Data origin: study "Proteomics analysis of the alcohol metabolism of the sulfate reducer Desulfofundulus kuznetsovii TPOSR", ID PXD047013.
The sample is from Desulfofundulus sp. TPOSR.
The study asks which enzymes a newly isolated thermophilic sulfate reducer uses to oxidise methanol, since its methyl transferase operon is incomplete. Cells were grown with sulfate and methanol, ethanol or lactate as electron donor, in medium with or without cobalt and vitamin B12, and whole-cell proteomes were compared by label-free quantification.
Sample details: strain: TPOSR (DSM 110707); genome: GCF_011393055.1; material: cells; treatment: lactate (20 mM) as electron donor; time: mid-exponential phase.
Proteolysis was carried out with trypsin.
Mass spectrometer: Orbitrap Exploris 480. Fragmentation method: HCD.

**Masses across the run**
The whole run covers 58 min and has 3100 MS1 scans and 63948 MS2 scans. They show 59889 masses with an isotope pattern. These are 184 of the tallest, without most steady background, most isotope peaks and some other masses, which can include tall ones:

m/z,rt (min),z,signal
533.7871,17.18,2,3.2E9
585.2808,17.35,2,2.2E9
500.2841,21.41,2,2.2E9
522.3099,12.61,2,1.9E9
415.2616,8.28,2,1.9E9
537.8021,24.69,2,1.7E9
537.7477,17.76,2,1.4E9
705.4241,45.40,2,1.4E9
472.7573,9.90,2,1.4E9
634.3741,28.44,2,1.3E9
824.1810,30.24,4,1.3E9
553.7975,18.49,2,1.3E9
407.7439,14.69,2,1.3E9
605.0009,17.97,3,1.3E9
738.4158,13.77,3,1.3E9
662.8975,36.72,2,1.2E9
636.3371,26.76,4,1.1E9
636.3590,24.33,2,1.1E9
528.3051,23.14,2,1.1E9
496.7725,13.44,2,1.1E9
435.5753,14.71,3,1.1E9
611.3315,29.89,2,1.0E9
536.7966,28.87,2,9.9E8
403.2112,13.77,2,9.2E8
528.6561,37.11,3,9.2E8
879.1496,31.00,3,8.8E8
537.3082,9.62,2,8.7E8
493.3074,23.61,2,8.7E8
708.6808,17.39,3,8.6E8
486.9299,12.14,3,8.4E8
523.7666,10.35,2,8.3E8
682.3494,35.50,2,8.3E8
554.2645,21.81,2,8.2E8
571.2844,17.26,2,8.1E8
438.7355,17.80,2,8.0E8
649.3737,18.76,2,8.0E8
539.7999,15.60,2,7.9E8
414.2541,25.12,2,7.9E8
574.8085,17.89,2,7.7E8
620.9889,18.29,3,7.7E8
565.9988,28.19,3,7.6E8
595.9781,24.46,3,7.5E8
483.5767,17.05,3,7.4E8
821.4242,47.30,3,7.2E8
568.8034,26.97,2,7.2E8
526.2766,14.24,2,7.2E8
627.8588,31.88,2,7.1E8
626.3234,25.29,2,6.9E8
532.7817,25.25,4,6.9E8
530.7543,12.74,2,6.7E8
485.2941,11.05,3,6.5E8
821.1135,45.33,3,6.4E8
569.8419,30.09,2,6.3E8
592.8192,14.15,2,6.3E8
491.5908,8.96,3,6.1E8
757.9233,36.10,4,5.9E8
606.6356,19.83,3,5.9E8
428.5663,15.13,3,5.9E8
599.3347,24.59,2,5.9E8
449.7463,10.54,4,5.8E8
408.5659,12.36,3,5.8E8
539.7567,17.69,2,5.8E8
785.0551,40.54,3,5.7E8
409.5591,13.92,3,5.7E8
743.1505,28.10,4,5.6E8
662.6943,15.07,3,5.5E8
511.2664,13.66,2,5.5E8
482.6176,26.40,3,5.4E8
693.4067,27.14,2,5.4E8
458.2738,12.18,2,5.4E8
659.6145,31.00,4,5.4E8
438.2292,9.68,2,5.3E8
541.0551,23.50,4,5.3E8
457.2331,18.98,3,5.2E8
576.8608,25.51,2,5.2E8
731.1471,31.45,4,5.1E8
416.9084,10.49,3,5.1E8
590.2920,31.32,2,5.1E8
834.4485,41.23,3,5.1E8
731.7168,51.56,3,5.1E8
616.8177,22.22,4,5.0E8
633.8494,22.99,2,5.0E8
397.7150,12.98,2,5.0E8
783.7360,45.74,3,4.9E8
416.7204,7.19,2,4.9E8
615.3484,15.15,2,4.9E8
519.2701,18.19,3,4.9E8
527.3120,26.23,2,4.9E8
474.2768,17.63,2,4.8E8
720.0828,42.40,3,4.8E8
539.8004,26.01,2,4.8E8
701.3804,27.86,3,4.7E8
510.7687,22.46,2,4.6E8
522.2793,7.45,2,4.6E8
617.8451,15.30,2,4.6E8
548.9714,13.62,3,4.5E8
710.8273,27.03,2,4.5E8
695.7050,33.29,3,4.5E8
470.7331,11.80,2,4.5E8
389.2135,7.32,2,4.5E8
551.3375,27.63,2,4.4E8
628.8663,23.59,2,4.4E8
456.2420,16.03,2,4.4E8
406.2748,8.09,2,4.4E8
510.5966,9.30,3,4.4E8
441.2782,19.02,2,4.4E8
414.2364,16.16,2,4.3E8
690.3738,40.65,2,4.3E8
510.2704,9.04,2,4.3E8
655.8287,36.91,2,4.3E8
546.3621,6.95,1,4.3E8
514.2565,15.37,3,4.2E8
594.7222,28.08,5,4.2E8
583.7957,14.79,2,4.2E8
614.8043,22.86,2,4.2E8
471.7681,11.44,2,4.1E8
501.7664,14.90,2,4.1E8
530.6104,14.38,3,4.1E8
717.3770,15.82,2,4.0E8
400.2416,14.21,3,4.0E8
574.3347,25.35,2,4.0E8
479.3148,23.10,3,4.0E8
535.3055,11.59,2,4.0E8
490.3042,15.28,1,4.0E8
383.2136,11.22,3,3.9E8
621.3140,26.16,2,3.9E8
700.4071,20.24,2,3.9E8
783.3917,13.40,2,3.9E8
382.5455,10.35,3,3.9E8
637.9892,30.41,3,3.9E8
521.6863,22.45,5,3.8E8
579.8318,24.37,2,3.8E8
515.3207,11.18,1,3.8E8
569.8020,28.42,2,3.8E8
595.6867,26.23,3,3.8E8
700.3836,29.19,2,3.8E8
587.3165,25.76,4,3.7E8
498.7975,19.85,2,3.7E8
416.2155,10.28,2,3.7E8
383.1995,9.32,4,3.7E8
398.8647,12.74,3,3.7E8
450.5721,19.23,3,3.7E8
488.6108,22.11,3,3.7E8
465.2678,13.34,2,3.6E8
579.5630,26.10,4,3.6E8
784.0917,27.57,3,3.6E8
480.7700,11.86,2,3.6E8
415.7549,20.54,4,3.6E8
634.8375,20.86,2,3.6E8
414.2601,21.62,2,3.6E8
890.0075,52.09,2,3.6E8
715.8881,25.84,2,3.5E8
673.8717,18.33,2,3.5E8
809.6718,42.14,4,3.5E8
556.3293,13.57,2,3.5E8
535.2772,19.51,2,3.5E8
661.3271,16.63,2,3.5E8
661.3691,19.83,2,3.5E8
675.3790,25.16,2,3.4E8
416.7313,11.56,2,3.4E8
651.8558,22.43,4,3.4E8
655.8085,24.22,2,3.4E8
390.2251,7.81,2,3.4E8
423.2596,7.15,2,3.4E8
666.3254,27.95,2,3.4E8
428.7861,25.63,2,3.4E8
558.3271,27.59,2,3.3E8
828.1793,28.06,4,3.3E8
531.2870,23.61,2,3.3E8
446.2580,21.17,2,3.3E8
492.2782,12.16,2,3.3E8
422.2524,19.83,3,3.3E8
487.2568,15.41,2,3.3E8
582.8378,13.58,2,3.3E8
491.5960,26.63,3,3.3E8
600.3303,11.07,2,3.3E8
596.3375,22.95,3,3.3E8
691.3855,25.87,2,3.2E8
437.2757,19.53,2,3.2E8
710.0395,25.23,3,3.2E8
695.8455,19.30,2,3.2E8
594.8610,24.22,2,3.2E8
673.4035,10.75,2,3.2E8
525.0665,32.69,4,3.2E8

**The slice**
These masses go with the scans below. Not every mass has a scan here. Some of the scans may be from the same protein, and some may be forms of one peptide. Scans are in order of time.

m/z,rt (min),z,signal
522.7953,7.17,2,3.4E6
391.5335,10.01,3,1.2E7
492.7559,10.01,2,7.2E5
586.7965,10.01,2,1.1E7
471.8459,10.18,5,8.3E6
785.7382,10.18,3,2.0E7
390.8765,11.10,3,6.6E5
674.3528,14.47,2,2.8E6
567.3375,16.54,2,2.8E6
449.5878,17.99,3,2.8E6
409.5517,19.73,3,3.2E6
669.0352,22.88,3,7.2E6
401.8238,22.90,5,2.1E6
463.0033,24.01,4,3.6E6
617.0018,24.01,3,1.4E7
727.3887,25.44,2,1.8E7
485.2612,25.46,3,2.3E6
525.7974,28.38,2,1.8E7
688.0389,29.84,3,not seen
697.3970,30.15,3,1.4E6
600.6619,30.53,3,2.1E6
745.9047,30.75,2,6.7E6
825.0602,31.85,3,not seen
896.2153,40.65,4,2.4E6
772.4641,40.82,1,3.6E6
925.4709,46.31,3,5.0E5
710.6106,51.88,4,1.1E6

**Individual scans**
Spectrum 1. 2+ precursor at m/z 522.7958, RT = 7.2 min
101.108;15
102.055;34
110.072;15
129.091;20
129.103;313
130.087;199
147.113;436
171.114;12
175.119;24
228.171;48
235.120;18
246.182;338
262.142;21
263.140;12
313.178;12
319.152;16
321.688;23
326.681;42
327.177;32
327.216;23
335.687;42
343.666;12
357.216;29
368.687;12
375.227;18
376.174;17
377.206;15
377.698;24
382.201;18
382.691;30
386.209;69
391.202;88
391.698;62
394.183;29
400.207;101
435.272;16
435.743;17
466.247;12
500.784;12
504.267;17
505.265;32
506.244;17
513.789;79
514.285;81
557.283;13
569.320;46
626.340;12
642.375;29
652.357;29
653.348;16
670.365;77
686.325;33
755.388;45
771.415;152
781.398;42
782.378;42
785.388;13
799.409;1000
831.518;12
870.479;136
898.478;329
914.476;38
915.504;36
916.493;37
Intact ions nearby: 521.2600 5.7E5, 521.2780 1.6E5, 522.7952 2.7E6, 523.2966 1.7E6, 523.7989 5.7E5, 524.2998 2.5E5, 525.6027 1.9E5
Sequence: LGRQNTEVK
Posterior probability: 99%
Ion assignments: imm(K) = 101.108, imm(E) = 102.055, y1-H2O = 129.103, y1-NH3 = 130.087, y1 = 147.113, b2 = 171.114, y2-H2O = 228.171, y2 = 246.182, b6-H2O^2 = 326.681, b6-NH3^2 = 327.177, b3 = 327.216, b6^2 = 335.687, y3-H2O = 357.216, y3 = 375.227, b7-H2O^2 = 391.202, b7-NH3^2 = 391.698, b7^2 = 400.207, precursor-H2O^2 = 513.789, precursor-NH3^2 = 514.285, b5 = 569.320, a6 = 642.375, b6-H2O = 652.357, b6 = 670.365, a7 = 771.415, b7-H2O = 781.398, b7-NH3 = 782.378, b7 = 799.409, a8 = 870.479, b8 = 898.478, y8-NH3 = 914.476

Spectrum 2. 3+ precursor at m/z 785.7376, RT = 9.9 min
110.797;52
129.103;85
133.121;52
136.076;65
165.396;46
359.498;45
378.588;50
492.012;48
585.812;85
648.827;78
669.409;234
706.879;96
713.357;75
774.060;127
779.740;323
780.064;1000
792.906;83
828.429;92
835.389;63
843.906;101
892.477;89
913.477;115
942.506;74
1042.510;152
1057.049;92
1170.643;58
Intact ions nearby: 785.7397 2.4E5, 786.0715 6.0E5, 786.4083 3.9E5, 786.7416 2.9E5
Sequence: QNTEVKAGDNKKEEDGPQIVR
Posterior probability: 90%
Ion assignments: y10^2 = 585.812, b12-NH3^2 = 648.827, y6 = 669.409, y12^2 = 706.879, b13-NH3^2 = 713.357, precursor-H2O^3 = 779.740, precursor-NH3^3 = 780.064, y14^2 = 792.906, b8 = 828.429, b15-NH3^2 = 835.389, b15^2 = 843.906, y16^2 = 892.477, y8 = 913.477, y9 = 1042.510, y19^2 = 1057.049

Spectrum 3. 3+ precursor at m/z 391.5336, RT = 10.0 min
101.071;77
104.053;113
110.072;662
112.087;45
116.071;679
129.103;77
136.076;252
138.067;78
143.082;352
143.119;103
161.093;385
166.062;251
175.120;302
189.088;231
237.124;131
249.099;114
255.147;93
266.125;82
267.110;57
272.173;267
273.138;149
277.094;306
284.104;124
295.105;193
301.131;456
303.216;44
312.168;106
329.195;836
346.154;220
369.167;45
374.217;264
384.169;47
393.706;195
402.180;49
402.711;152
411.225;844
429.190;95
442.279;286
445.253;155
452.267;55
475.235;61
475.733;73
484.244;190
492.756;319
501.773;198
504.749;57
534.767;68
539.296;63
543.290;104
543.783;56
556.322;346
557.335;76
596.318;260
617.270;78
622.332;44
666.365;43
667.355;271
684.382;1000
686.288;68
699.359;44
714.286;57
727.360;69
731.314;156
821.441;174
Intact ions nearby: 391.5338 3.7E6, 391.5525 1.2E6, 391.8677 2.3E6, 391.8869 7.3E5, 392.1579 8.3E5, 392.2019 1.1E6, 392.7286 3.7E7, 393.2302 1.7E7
Sequence: STYHQNLGPR
Posterior probability: 99%
Ion assignments: imm(Q) = 101.071, imm(H) = 110.072, imm(R-NH3) = 112.087, imm(Y) = 136.076, a2 = 161.093, y1 = 175.120, b2 = 189.088, y2-NH3 = 255.147, int(HQ) = 266.125, y2 = 272.173, int(YH-CO) = 273.138, int(YH) = 301.131, y3-NH3 = 312.168, y3 = 329.195, int(TYH-H2O) = 384.169, int(TYH) = 402.180, y7-NH3^2 = 402.711, y7^2 = 411.225, int(YHQ) = 429.190, y4 = 442.279, y8-NH3^2 = 484.244, y8^2 = 492.756, y9-NH3^2 = 534.767, y5-NH3 = 539.296, y5 = 556.322, b5 = 617.270, y6-NH3 = 667.355, y6 = 684.382, b6-NH3 = 714.286, b6 = 731.314, y7 = 821.441

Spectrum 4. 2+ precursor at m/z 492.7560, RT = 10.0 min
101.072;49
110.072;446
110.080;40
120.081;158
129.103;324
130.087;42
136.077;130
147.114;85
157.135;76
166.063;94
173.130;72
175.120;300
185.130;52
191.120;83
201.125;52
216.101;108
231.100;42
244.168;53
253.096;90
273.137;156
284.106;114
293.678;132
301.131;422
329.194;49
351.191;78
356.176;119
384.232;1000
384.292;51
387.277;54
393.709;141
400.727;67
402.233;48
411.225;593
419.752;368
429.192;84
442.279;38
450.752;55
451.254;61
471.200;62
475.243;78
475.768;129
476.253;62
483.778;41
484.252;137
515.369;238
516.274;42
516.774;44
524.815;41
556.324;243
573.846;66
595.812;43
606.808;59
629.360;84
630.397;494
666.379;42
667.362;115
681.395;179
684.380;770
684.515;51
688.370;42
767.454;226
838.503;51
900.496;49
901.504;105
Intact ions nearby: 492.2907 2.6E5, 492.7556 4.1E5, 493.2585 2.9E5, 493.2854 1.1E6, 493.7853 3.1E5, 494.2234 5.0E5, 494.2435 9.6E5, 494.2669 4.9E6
Compared with scan 3, this peptide measures about 188.08 Da lighter. The two peak together, so the shorter may have broken off the longer in the ion source. Recurring here: that scan's y1, y3, y4, y5, y6 and y7^2. Moved by the same mass: that scan's b5 to 429.192 (b3 here).
Sequence: YHQNLGPR
Posterior probability: 99%
Ion assignments: imm(Q) = 101.072, imm(H) = 110.072, imm(Y) = 136.077, y1 = 175.120, a2 = 273.137, b2 = 301.131, y3 = 329.194, y7^2 = 411.225, b3 = 429.192, y4 = 442.279, y5 = 556.324, y6-NH3 = 667.362, y6 = 684.380

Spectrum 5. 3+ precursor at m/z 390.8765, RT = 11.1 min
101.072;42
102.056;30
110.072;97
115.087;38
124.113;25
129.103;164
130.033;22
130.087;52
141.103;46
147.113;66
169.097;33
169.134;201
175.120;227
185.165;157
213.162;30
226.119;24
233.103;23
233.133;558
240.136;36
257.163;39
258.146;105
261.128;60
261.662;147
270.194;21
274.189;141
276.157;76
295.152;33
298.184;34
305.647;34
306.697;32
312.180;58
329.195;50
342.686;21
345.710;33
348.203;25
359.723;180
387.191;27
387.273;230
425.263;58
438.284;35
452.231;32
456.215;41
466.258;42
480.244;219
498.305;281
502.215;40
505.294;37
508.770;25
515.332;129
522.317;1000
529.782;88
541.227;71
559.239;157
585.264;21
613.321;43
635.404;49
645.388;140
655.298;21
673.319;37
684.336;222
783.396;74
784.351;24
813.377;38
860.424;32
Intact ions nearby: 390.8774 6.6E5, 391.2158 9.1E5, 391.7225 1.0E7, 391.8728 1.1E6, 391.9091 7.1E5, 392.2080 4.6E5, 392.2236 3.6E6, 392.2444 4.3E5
Sequence: KEEDGPQIVR
Posterior probability: 99%
Ion assignments: imm(Q) = 101.072, imm(E) = 102.056, y1 = 175.120, b2-H2O = 240.136, y2-NH3 = 257.163, b2 = 258.146, y2 = 274.189, y5-NH3^2 = 298.184, y5^2 = 306.697, b3 = 387.191, y3 = 387.273, y4-NH3 = 498.305, b4 = 502.215, y4 = 515.332, b5-H2O = 541.227, b5 = 559.239, b7 = 784.351

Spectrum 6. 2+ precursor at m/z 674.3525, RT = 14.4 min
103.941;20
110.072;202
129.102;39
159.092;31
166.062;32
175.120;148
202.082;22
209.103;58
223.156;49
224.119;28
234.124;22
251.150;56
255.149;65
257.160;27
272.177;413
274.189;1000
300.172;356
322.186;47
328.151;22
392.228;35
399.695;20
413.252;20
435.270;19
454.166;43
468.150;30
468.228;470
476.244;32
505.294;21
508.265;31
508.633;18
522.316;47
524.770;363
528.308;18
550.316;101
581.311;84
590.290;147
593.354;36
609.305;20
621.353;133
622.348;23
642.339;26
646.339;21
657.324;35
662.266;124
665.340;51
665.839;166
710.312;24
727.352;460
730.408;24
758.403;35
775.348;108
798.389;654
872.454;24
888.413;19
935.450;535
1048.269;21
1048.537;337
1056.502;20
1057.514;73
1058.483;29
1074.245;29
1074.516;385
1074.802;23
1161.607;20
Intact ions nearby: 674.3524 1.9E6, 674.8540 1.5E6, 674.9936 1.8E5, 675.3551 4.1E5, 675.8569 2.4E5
Sequence: WIIHAHNSDVR
Posterior probability: 99%
Ion assignments: imm(H) = 110.072, imm(W) = 159.092, y1 = 175.120, int(NS) = 202.082, int(HA) = 209.103, int(IH-CO) = 223.156, int(IH) = 251.150, y2-NH3 = 257.160, a2 = 272.177, y2 = 274.189, b2 = 300.172, int(IHA) = 322.186, y7^2 = 399.695, b3 = 413.252, int(IIHA) = 435.270, y8^2 = 468.228, y4 = 476.244, y9^2 = 524.770, b4 = 550.316, y10^2 = 581.311, y5 = 590.290, a5 = 593.354, b5 = 621.353, precursor-H2O^2 = 665.340, precursor-NH3^2 = 665.839, y6 = 727.352, b6 = 758.403, y7 = 798.389, b7 = 872.454, y8 = 935.450, y9 = 1048.537, b9-H2O = 1056.502, b9 = 1074.516, y10 = 1161.607

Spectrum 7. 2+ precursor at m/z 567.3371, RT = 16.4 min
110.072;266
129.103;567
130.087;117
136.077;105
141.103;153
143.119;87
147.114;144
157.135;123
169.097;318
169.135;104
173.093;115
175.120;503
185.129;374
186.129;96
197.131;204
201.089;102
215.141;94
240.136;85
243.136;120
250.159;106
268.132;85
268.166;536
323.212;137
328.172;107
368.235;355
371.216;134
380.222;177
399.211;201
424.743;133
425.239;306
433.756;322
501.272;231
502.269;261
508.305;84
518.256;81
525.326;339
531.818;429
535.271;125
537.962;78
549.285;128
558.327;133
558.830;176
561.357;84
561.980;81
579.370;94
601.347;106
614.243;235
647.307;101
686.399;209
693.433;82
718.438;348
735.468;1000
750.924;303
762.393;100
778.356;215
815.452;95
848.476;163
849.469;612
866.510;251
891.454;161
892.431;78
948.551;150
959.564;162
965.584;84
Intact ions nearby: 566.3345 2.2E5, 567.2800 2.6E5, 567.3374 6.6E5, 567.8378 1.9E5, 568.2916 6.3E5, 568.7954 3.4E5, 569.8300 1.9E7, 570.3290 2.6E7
Sequence: APVMPLPPRR
Posterior probability: 99%
Ion assignments: a2 = 141.103, b2 = 169.097, int(PV-CO) = 169.135, y1 = 175.120, int(PV) = 197.131, b3-H2O = 250.159, b3 = 268.166, int(PVM) = 328.172, y6^2 = 368.235, a4 = 371.216, b4 = 399.211, y7-NH3^2 = 425.239, y7^2 = 433.756, y4-NH3 = 508.305, y4 = 525.326, y9^2 = 531.818, precursor-H2O^2 = 558.327, precursor-NH3^2 = 558.830, int(PLPPR) = 561.357, y6-NH3 = 718.438, y6 = 735.468, y7-NH3 = 849.469, y7 = 866.510, y8-NH3 = 948.551, b9 = 959.564, y8 = 965.584

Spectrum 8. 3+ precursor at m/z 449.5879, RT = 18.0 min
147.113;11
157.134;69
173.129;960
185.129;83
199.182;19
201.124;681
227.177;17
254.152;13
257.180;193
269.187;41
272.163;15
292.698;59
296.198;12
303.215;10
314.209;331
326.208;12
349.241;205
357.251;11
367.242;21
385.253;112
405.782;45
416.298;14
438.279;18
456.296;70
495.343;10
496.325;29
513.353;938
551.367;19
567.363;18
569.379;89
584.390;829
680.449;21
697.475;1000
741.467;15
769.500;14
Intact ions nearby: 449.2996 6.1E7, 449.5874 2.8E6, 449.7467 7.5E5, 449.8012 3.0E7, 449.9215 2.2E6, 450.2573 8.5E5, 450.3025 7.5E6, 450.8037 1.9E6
Sequence: SQYGVAPELVRK
Posterior probability: 90%
Ion assignments: y1 = 147.113, y2 = 303.215, y3-NH3 = 385.253, y8^2 = 456.296, y6 = 741.467

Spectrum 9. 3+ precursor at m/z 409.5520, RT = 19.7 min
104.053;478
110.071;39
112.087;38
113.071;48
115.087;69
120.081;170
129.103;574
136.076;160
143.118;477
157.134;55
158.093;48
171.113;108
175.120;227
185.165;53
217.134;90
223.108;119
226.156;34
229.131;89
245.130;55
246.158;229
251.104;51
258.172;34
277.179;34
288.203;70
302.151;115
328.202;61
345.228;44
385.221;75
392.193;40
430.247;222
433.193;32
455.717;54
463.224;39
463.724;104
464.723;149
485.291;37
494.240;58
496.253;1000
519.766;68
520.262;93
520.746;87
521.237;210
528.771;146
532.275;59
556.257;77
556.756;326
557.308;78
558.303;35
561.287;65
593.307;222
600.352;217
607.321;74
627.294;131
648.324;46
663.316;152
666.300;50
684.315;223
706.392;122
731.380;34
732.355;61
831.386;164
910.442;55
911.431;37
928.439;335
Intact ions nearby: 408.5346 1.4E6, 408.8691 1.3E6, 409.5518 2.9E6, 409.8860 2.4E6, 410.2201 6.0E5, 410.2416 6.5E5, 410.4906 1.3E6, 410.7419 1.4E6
Sequence: AVKPFGMSYAR
Posterior probability: 99%
Ion assignments: imm(M) = 104.053, imm(R-NH3) = 112.087, imm(F) = 120.081, imm(Y) = 136.076, a2 = 143.118, y1-NH3 = 158.093, b2 = 171.113, y1 = 175.120, int(PF-CO) = 217.134, int(SY-CO) = 223.108, int(KP) = 226.156, y2-NH3 = 229.131, int(PF) = 245.130, y2 = 246.158, int(SY) = 251.104, int(PFG) = 302.151, y3-NH3 = 392.193, int(KPFG) = 430.247, int(PFGM) = 433.193, y8-H2O^2 = 455.717, y8^2 = 464.723, y4 = 496.253, y9-H2O^2 = 519.766, y9-NH3^2 = 520.262, y9^2 = 528.771, b6 = 600.352, y5 = 627.294, y6-H2O = 666.300, y6 = 684.315, y7 = 831.386, y8 = 928.439

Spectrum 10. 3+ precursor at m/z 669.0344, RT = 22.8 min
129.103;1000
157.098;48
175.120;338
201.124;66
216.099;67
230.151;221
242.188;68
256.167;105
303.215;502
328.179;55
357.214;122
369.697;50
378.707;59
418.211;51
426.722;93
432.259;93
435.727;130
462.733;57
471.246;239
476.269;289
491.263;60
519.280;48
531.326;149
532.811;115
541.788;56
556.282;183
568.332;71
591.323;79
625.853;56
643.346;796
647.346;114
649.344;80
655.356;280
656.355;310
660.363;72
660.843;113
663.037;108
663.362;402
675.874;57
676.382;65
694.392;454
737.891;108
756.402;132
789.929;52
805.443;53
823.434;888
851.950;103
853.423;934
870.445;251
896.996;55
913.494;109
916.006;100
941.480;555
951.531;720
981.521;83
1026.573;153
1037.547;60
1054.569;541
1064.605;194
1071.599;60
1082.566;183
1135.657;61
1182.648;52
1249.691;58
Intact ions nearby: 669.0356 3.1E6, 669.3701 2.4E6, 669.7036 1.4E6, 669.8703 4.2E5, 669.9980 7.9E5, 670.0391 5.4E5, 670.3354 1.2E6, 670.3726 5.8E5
Sequence: GRNVEVTNALKEYVEKR
Posterior probability: 99%
Ion assignments: y1 = 175.120, int(VT) = 201.124, int(TN) = 216.099, int(LK) = 242.188, y2 = 303.215, b3 = 328.179, int(VEK) = 357.214, b7-H2O^2 = 369.697, b7^2 = 378.707, b8-H2O^2 = 426.722, y3 = 432.259, b8^2 = 435.727, b9-NH3^2 = 462.733, b9^2 = 471.246, y7^2 = 476.269, b10-NH3^2 = 519.280, y4 = 531.326, y8^2 = 532.811, b5 = 556.282, y9^2 = 568.332, b12-H2O^2 = 647.346, b6 = 655.356, b12^2 = 656.355, precursor-H2O^3 = 663.037, precursor-NH3^3 = 663.362, y11^2 = 675.874, y5-H2O = 676.382, y5 = 694.392, b13^2 = 737.891, b7 = 756.402, y13^2 = 789.929, y6 = 823.434, b15^2 = 851.950, b8-NH3 = 853.423, b8 = 870.445, a9 = 913.494, b16^2 = 916.006, b9 = 941.480, y7 = 951.531, a10 = 1026.573, b10-NH3 = 1037.547, b10 = 1054.569, y8 = 1064.605, y9 = 1135.657, b11 = 1182.648, y10 = 1249.691

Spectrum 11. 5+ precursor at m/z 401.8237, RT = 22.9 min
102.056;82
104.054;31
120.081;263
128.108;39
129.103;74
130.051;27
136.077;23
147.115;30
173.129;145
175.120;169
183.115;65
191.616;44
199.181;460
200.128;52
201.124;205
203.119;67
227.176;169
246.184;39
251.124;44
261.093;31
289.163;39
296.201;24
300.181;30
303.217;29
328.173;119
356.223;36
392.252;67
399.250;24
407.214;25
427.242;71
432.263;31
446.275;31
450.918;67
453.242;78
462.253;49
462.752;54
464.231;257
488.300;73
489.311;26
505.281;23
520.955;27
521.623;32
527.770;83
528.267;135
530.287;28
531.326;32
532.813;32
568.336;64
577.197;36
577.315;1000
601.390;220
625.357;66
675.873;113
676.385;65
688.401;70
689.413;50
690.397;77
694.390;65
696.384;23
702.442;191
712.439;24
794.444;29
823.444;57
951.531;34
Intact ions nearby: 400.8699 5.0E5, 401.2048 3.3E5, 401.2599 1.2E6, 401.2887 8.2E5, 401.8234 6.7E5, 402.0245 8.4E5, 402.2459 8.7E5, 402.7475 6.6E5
Same neutral mass as scan 10, in a different charge state and at about the same time. Recurring here: that scan's y3, y4, y5, y6, y7, y8^2, y9^2 and y11^2.
Sequence: GRNVEVTNALKEYVEKR
Posterior probability: 99%
Ion assignments: imm(E) = 102.056, imm(Y) = 136.077, y1 = 175.120, a3 = 300.181, y2 = 303.217, b3 = 328.173, a4 = 399.250, b4 = 427.242, y3 = 432.263, y11^3 = 450.918, y4 = 531.326, y8^2 = 532.813, y9^2 = 568.336, y10^2 = 625.357, y11^2 = 675.873, y5-H2O = 676.385, y5 = 694.390, y6 = 823.444, y7 = 951.531

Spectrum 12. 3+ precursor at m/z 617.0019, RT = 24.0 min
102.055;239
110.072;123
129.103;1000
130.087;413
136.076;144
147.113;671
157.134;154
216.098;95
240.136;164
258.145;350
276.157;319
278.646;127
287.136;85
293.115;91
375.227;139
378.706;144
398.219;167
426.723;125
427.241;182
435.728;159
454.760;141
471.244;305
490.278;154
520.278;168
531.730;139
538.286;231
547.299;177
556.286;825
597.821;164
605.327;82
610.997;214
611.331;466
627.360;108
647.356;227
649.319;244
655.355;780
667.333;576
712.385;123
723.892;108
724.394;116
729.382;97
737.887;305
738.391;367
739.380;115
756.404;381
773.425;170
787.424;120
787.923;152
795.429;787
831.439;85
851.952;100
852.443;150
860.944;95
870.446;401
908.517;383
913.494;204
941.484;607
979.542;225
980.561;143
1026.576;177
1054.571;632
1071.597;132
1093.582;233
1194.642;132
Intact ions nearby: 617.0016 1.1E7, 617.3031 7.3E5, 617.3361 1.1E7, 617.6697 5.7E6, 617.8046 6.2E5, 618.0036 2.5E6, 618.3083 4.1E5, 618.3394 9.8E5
Against scan 10, the neutral mass is about 156.10 Da lighter. Shared peaks include scan 10's b7^2, b8, b8^2, b9, b9^2, b10, b13^2 and b15^2. Shifted by that mass: that scan's y2 to 147.113 (y1 here), y3 to 276.157 (y2 here), y4 to 375.227 (y3 here), y5 to 538.286 (y4 here), y6 to 667.333 (y5 here).
Sequence: GRNVEVTNALKEYVEK
Posterior probability: 99%
Ion assignments: imm(E) = 102.055, y1-H2O = 129.103, y1-NH3 = 130.087, imm(Y) = 136.076, y1 = 147.113, int(TN) = 216.098, y2-H2O = 258.145, y2 = 276.157, b5^2 = 278.646, int(TNA) = 287.136, int(EY) = 293.115, y3 = 375.227, b7^2 = 378.706, y6^2 = 398.219, b8-H2O^2 = 426.723, b4 = 427.241, b8^2 = 435.728, y7^2 = 454.760, b9^2 = 471.244, y8^2 = 490.278, y4-H2O = 520.278, y4 = 538.286, y9^2 = 547.299, b5 = 556.286, y10^2 = 597.821, precursor-H2O^3 = 610.997, precursor-NH3^3 = 611.331, a6 = 627.360, y11^2 = 647.356, y5-H2O = 649.319, b6 = 655.355, y5 = 667.333, b13-NH3^2 = 729.382, b13^2 = 737.887, b7-H2O = 738.391, b7-NH3 = 739.380, b7 = 756.404, b14^2 = 787.424, b14^2+i = 787.923, y6 = 795.429, b15^2 = 851.952, b8-H2O = 852.443, b8 = 870.446, y7 = 908.517, a9 = 913.494, b9 = 941.484, y8 = 979.542, a10 = 1026.576, b10 = 1054.571, y9 = 1093.582, y10 = 1194.642

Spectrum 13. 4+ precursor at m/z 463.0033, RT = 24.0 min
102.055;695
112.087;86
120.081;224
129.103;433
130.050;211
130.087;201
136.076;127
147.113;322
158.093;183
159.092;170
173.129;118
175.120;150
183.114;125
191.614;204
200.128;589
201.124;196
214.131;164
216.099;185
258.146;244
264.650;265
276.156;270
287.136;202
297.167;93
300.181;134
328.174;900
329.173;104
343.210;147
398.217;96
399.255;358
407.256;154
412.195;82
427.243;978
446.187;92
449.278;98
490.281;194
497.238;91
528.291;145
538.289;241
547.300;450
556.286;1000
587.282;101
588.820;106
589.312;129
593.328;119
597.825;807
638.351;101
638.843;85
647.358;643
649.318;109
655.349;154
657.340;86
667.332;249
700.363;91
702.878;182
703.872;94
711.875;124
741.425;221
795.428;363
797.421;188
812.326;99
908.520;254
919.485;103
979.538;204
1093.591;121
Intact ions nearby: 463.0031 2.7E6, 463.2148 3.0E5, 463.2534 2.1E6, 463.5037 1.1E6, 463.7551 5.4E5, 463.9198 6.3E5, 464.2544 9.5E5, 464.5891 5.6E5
The same neutral mass as scan 12, in a different charge state and at about the same time. Recurring here: scan 12's y6, y6^2, y7, y8^2, y9, y9^2, y10^2 and y11^2.
Sequence: GRNVEVTNALKEYVEK
Posterior probability: 99%
Ion assignments: imm(E) = 102.055, imm(R-NH3) = 112.087, y1-H2O = 129.103, y1-NH3 = 130.087, imm(Y) = 136.076, y1 = 147.113, int(VT-CO) = 173.129, int(VT-H2O) = 183.114, int(VT) = 201.124, b2 = 214.131, int(TN) = 216.099, y2-H2O = 258.146, y2 = 276.156, int(TNA) = 287.136, a3 = 300.181, b3 = 328.174, y6^2 = 398.217, b4 = 427.243, y8^2 = 490.281, a5 = 528.291, y4 = 538.289, y9^2 = 547.300, b5 = 556.286, y10-H2O^2 = 588.820, y10-NH3^2 = 589.312, y10^2 = 597.825, y11-H2O^2 = 638.351, y11-NH3^2 = 638.843, y11^2 = 647.358, y5-H2O = 649.318, b6 = 655.349, y5 = 667.332, y12-H2O^2 = 702.878, y12^2 = 711.875, y6 = 795.428, y7 = 908.520, y9 = 1093.591
Apparently also in the isolation window: RIHWPLEDPAR, charge 3, m/z 463.92; its peaks: y1 = 175.120, y3 = 343.210, b3 = 407.256, y5 = 587.282, y6 = 700.363, y7 = 797.421

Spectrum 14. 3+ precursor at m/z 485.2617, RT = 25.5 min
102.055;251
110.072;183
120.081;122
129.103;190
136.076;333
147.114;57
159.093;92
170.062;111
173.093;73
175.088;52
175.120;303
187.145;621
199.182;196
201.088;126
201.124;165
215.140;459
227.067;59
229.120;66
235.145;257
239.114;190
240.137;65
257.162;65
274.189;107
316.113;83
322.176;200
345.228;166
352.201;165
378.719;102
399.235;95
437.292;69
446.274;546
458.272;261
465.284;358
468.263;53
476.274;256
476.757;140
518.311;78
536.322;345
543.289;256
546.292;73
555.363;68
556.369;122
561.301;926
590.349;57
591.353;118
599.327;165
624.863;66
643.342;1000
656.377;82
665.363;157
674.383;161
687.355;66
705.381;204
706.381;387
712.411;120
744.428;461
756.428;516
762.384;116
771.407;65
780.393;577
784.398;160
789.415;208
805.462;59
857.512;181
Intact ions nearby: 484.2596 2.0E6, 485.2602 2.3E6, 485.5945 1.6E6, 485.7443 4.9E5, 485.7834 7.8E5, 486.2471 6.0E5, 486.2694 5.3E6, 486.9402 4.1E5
Sequence: HTLLAEDLDTAVR
Posterior probability: 99%
Ion assignments: imm(E) = 102.055, imm(H) = 110.072, y1 = 175.120, b2 = 239.114, y2-NH3 = 257.162, y2 = 274.189, int(AED) = 316.113, y3 = 345.228, b3 = 352.201, a4 = 437.292, y4 = 446.274, b4 = 465.284, b5-H2O = 518.311, b5 = 536.322, y5-H2O = 543.289, y5 = 561.301, y11-H2O^2 = 599.327, y6-H2O = 656.377, b6 = 665.363, y6 = 674.383, b7-H2O = 762.384, y7-H2O = 771.407, b7 = 780.393, y7 = 789.415

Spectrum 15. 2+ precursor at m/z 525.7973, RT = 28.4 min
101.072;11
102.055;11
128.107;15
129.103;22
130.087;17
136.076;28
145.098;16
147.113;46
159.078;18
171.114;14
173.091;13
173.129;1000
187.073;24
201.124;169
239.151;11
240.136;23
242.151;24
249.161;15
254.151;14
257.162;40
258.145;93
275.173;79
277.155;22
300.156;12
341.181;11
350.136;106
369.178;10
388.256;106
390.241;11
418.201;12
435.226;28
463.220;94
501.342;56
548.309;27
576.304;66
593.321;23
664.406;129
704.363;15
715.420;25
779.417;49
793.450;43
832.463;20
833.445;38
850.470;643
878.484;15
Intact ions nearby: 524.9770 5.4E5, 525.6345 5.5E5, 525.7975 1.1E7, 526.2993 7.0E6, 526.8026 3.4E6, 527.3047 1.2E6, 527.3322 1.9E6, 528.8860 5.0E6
Sequence: SLGEYLLQK
Posterior probability: 99%
Ion assignments: imm(Q) = 101.072, imm(E) = 102.055, y1-H2O = 129.103, y1-NH3 = 130.087, imm(Y) = 136.076, y1 = 147.113, int(GE-CO) = 159.078, int(LG) = 171.114, a2 = 173.129, int(GE) = 187.073, b2 = 201.124, b3-H2O = 240.136, int(LQ) = 242.151, int(YL-CO) = 249.161, y2-H2O = 257.162, b3 = 258.145, y2 = 275.173, int(YL) = 277.155, int(LGE) = 300.156, int(GEY) = 350.136, b4-H2O = 369.178, y3 = 388.256, int(YLL) = 390.241, int(LGEY) = 463.220, y4 = 501.342, y5 = 664.406, y6 = 793.450, y7-H2O = 832.463, y7-NH3 = 833.445, y7 = 850.470

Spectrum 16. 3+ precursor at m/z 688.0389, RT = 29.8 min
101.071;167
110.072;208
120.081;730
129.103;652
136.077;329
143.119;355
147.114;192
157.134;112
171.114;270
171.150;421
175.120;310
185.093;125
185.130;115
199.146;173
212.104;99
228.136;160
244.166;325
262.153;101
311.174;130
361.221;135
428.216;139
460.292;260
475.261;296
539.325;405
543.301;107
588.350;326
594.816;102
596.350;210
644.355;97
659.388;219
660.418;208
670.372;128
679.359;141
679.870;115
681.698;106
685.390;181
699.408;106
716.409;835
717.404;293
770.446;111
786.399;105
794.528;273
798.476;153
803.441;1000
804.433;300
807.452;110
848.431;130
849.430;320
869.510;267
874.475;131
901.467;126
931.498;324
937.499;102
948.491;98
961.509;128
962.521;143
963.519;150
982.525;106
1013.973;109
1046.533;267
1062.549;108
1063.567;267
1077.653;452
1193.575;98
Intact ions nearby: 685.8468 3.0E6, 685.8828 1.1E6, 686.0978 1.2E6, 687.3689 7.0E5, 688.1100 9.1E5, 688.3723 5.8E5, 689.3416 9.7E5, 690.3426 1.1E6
Sequence: VAGTDKILAFDGASGALNVSR
Posterior probability: 99%
Ion assignments: imm(F) = 120.081, a2 = 143.119, int(LA-CO) = 157.134, b2 = 171.114, y1 = 175.120, int(LA) = 185.130, b3 = 228.136, y2 = 262.153, b4-H2O = 311.174, y3 = 361.221, y4 = 475.261, y5 = 588.350, b12^2 = 594.816, y6 = 659.388, b7 = 685.390, y7 = 716.409, b8 = 798.476, y8 = 803.441, b9 = 869.510, y9 = 874.475, y10 = 931.498, y19-H2O^2 = 937.499, y11 = 1046.533

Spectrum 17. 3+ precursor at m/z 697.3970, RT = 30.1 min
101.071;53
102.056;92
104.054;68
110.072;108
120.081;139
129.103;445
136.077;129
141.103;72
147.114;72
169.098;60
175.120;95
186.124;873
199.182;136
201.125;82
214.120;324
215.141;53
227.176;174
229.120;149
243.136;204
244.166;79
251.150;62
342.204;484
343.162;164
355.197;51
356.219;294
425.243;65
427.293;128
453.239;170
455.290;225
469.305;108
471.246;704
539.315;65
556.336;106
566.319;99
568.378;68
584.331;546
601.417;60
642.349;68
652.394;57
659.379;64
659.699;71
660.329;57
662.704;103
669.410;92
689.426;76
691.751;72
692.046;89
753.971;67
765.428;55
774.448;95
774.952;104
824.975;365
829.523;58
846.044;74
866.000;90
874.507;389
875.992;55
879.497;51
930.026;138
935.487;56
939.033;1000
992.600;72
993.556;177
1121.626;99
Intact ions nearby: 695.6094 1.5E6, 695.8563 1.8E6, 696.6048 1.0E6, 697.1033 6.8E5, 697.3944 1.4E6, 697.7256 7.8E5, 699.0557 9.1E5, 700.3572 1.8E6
Sequence: NVEVTNALKEYVEKRLGK
Posterior probability: 99%
Ion assignments: imm(E) = 102.056, y1-H2O = 129.103, imm(Y) = 136.077, y1 = 147.114, a2 = 186.124, b2 = 214.120, b3 = 343.162, y5 = 601.417, y17^3 = 659.379, y13^2 = 774.448, y13^2+i = 774.952, y14^2 = 824.975, y7 = 829.523, y15-NH3^2 = 866.000, y15^2 = 874.507, y16-H2O^2 = 930.026, y16^2 = 939.033, y8 = 992.600, y9 = 1121.626

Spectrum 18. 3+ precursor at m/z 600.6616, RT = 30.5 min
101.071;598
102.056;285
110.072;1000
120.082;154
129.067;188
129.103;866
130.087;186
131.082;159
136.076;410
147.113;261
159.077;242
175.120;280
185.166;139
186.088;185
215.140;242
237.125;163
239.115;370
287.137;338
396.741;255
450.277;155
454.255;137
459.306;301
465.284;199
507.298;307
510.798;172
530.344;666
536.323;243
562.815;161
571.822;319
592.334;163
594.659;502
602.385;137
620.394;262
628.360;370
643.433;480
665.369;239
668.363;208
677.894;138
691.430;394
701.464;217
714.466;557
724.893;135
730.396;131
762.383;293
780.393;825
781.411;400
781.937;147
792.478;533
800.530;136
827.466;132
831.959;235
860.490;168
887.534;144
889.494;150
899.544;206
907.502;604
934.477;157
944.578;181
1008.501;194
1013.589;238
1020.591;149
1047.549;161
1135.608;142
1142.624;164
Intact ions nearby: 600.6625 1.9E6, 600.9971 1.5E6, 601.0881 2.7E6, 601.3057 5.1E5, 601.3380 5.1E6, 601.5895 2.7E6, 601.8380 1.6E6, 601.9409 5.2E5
Relative to scan 14, the neutral mass is about 346.20 Da heavier. Recurring here: scan 14's b2, b4, b5, b6 and b7. Shifted by that mass: that scan's y2 to 620.394 (y5 here), y3 to 691.430 (y6 here), y4 to 792.478 (y7 here), y5 to 907.502 (y8 here), y6 to 1020.591 (y9 here).
Sequence: HTLLAEDLDTAVRFAK
Posterior probability: 99%
Ion assignments: imm(E) = 102.056, imm(H) = 110.072, imm(F) = 120.082, y1-H2O = 129.103, y1-NH3 = 130.087, y1 = 147.113, int(TL) = 215.140, b2 = 239.115, y7^2 = 396.741, y8^2 = 454.255, b4 = 465.284, y9^2 = 510.798, b5 = 536.323, precursor-H2O^3 = 594.659, y5 = 620.394, b6 = 665.369, y6 = 691.430, y13^2 = 724.893, b7-H2O = 762.383, b7 = 780.393, y7 = 792.478, y15^2 = 831.959, y8-H2O = 889.494, y8 = 907.502, b9 = 1008.501, y9 = 1020.591, y10 = 1135.608

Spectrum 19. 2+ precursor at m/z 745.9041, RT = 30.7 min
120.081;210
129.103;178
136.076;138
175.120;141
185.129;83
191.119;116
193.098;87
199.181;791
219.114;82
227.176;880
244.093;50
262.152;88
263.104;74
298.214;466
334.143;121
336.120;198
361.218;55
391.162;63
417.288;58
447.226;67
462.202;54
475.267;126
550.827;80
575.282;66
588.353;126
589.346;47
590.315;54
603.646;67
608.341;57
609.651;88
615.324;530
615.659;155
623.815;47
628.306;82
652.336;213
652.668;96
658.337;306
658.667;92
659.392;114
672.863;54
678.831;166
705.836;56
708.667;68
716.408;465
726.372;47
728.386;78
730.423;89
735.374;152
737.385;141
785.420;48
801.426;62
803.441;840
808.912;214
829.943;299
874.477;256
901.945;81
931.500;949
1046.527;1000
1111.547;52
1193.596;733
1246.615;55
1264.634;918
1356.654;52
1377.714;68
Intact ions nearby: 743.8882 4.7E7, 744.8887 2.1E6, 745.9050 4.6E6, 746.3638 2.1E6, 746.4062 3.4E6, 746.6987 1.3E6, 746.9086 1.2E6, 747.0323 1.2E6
Against scan 16, the neutral mass is about 571.30 Da lighter. The peaks in common include scan 16's y4, y5, y6, y7, y8, y9, y10 and y11. Moved by the same mass: that scan's b8 to 227.176 (b2 here), b9 to 298.214 (b3 here).
Sequence: ILAFDGASGALNVSR
Posterior probability: 99%
Ion assignments: imm(F) = 120.081, y1 = 175.120, int(LA) = 185.129, int(AF-CO) = 191.119, a2 = 199.181, int(AF) = 219.114, b2 = 227.176, int(DGA) = 244.093, y2 = 262.152, int(FD) = 263.104, b3 = 298.214, int(AFD) = 334.143, y3 = 361.218, int(AFDG) = 391.162, int(LAFD) = 447.226, y4 = 475.267, y5 = 588.353, y13-H2O^2 = 623.815, y6 = 659.392, y7 = 716.408, precursor-NH3^2 = 737.385, y8 = 803.441, y9 = 874.477, y10 = 931.500, y11 = 1046.527, y12 = 1193.596, y13-H2O = 1246.615, y13 = 1264.634, y14 = 1377.714

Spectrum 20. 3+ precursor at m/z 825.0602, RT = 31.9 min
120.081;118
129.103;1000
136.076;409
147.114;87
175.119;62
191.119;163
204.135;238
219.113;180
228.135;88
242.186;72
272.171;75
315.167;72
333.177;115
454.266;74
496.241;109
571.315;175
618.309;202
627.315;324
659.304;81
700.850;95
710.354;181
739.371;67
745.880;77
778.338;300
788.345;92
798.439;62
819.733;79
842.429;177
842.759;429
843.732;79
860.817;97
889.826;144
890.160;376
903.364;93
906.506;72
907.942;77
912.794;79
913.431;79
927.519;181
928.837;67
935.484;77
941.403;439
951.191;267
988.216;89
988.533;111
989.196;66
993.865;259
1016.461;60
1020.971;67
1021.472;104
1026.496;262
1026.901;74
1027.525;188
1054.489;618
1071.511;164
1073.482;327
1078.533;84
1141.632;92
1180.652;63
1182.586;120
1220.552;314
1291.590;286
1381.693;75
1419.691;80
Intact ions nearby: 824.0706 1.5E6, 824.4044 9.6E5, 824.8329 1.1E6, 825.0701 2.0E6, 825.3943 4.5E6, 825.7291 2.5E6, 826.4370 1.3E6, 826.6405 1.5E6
Sequence: FRESEEYIKAFGLDEYYEGK
Posterior probability: 99%
Ion assignments: imm(F) = 120.081, y1-H2O = 129.103, imm(Y) = 136.076, y1 = 147.114, int(AF-CO) = 191.119, y2 = 204.135, int(AF) = 219.113, int(IK) = 242.186, y3-H2O = 315.167, y3 = 333.177, y4 = 496.241, b10-H2O^2 = 618.309, b10^2 = 627.315, y5 = 659.304, b11^2 = 700.850, y12^2 = 710.354, b6 = 778.338, y6 = 788.345, b15^2 = 907.942, b7 = 941.403, y8 = 1016.461, y17^2 = 1020.971, y17^2+i = 1021.472, a8 = 1026.496, b8 = 1054.489, y9 = 1073.482, b9 = 1182.586, y10 = 1220.552, y11 = 1291.590, y12 = 1419.691

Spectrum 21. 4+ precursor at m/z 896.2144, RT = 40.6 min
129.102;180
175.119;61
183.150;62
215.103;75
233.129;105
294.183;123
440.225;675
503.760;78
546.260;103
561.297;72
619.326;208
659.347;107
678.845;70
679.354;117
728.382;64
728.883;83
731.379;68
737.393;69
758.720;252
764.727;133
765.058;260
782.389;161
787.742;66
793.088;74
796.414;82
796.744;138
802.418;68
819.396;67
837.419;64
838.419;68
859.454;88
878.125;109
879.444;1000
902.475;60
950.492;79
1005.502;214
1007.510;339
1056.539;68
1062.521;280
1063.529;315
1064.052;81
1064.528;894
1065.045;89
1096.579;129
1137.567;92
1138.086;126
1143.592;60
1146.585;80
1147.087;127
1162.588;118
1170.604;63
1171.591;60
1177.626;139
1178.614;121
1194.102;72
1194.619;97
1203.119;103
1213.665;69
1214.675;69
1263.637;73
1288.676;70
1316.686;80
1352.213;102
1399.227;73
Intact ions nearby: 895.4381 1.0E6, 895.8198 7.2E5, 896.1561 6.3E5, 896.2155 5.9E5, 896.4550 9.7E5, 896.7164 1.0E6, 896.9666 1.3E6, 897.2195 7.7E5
Sequence: VDLSMIKPGDSVNVLGSHHGFTLLGGAPYAEMLR
Posterior probability: 99%
Ion assignments: y1 = 175.119, b2 = 215.103, y7^2 = 440.225, b5 = 546.260, y5 = 619.326, b6 = 659.347, b13^2 = 678.845, b14^2 = 728.382, b14^2+i = 728.883, b22^3 = 764.727, b22^3+i = 765.058, y6 = 782.389, b23^3 = 802.418, b26^3 = 878.125, y7 = 879.444, y8 = 950.492, y9 = 1007.510, b10 = 1056.539, y20^2 = 1064.052, y10 = 1064.528, b22-H2O^2 = 1137.567, b11 = 1143.592, b22^2 = 1146.585, b22^2+i = 1147.087, y22^2 = 1170.604, y11 = 1177.626, b23-H2O^2 = 1194.102, b23-NH3^2 = 1194.619, b23^2 = 1203.119, y24^2 = 1263.637, b26^2 = 1316.686, b27^2 = 1352.213

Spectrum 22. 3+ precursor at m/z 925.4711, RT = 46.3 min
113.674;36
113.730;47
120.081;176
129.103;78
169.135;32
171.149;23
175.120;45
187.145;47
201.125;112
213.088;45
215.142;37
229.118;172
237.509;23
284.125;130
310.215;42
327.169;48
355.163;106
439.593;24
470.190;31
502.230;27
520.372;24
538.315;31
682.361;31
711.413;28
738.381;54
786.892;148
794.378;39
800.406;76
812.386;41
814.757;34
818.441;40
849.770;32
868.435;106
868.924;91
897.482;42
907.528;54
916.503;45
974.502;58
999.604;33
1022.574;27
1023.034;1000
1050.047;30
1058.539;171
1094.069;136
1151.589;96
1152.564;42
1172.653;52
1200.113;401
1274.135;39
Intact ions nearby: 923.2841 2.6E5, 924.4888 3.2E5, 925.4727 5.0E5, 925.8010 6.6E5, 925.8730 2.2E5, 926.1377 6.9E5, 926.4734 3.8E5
Sequence: DLFPDAAPVIYPGENGLEMIREATR
Posterior probability: 90%
Ion assignments: imm(F) = 120.081, y1 = 175.120, a2 = 201.125, int(PD) = 213.088, b2 = 229.118, int(PDA) = 284.125, int(PVI) = 310.215, int(PDAA) = 355.163, y13^2 = 738.381, y14^2 = 786.892, y22^3 = 800.406, y15^2 = 868.435, y17^2 = 974.502, y18^2 = 1023.034, y19-NH3^2 = 1050.047, y19^2 = 1058.539, y20^2 = 1094.069, y21^2 = 1151.589, y22^2 = 1200.113

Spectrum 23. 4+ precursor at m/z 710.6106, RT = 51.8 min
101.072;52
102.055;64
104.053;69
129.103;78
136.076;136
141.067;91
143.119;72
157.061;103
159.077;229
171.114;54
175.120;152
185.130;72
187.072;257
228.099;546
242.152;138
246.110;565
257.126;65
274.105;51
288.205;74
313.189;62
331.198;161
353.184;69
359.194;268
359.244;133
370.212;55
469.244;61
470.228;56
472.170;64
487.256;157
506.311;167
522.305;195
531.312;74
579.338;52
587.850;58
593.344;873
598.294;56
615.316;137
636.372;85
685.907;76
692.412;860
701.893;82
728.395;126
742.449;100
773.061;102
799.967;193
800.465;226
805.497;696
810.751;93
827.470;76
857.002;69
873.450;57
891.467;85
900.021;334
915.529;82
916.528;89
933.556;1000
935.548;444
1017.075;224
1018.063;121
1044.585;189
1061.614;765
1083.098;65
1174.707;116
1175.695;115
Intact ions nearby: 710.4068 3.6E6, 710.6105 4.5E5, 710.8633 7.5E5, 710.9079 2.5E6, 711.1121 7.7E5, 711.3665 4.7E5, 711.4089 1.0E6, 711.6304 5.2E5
Sequence: GEESTGDMYASIDLVVEKLEKQVE(+14.02)R
Posterior probability: 15%
Lower-ranked matches: GEESTGDMYASIDLVVEKLE(+14.02)KQVER 15%; GEESTGDMYASIDLVVEKLEK(+14.02)QVER 10%
These differ only in where the modification sits.
Ion assignments (top candidate): imm(Q) = 101.072, imm(E) = 102.055, imm(M) = 104.053, imm(Y) = 136.076, a2 = 159.077, y1 = 175.120, b2 = 187.072, int(STG-H2O) = 228.099, int(STG) = 246.110, int(TGD) = 274.105, y10^2 = 636.372, y11^2 = 685.907, y12^2 = 742.449, y13^2 = 799.967, y13^2+i = 800.465, y15^2 = 900.021, y7 = 915.529, y7+i = 916.528, y16^2 = 935.548, y17^2 = 1017.075

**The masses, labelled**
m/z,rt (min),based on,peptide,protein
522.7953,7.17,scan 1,LGRQNTEVK,hpf
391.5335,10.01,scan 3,STYHQNLGPR,LarA-like N-terminal domain-containing protein (A0A1M6F9H2)
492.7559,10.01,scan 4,YHQNLGPR,LarA-like N-terminal domain-containing protein (A0A1M6F9H2)
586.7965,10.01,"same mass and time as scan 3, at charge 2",STYHQNLGPR,LarA-like N-terminal domain-containing protein (A0A1M6F9H2)
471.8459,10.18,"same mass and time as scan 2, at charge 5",QNTEVKAGDNKKEEDGPQIVR,hpf
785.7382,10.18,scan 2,QNTEVKAGDNKKEEDGPQIVR,hpf
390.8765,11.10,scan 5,KEEDGPQIVR,hpf
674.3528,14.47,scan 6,WIIHAHNSDVR,LarA-like N-terminal domain-containing protein (A0A1M6F9H2)
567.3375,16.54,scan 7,APVMPLPPRR,LarA-like N-terminal domain-containing protein (A0A1M6F9H2)
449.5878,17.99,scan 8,SQYGVAPELVRK,LarA-like N-terminal domain-containing protein (A0A1M6F9H2)
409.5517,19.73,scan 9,AVKPFGMSYAR,LarA-like N-terminal domain-containing protein (A0A1M6F9H2)
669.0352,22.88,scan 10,GRNVEVTNALKEYVEKR,hpf
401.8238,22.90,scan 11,GRNVEVTNALKEYVEKR,hpf
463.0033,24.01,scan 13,GRNVEVTNALKEYVEK,hpf
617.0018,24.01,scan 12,GRNVEVTNALKEYVEK,hpf
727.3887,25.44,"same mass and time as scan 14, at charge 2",HTLLAEDLDTAVR,LarA-like N-terminal domain-containing protein (A0A1M6F9H2)
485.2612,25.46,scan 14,HTLLAEDLDTAVR,LarA-like N-terminal domain-containing protein (A0A1M6F9H2)
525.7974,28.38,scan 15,SLGEYLLQK,LarA-like N-terminal domain-containing protein (A0A1M6F9H2)
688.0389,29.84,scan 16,VAGTDKILAFDGASGALNVSR,LarA-like N-terminal domain-containing protein (A0A1M6F9H2)
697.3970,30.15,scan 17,NVEVTNALKEYVEKRLGK,hpf
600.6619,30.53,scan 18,HTLLAEDLDTAVRFAK,LarA-like N-terminal domain-containing protein (A0A1M6F9H2)
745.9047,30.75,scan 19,ILAFDGASGALNVSR,LarA-like N-terminal domain-containing protein (A0A1M6F9H2)
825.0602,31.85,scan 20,FRESEEYIKAFGLDEYYEGK,LarA-like N-terminal domain-containing protein (A0A1M6F9H2)
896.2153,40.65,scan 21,VDLSMIKPGDSVNVLGSHHGFTLLGGAPYAEMLR,LarA-like N-terminal domain-containing protein (A0A1M6F9H2)
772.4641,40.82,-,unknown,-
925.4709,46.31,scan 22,DLFPDAAPVIYPGENGLEMIREATR,LarA-like N-terminal domain-containing protein (A0A1M6F9H2)
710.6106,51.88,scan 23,GEESTGDMYASIDLVVEKLEKQVE(+14.02)R (only a guess),"a variant or close relative of hpf, if the peptide is right"

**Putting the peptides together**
- Scans 1, 2, 5, 10, 11, 12, 13 and 17: 6 peptides of Ribosome hibernation promoting factor (hpf, A0A1M6BYM2, Desulfofundulus thermosubterraneus). These scans cover residues 7-26 and 96-119 of its 173 residues. Scan 23 may belong here too.
- Scans 3, 4, 6, 7, 8, 9, 14, 15, 16, 18, 19, 20, 21 and 22: 14 peptides of LarA-like N-terminal domain-containing protein (SAMN02745219_01411, A0A1M6F9H2, Desulfofundulus thermosubterraneus). These scans cover residues 4-25, 40-64, 70-103, 128-147, 178-188, 199-209, 214-223, 404-419 and 421-450 of its 480 residues.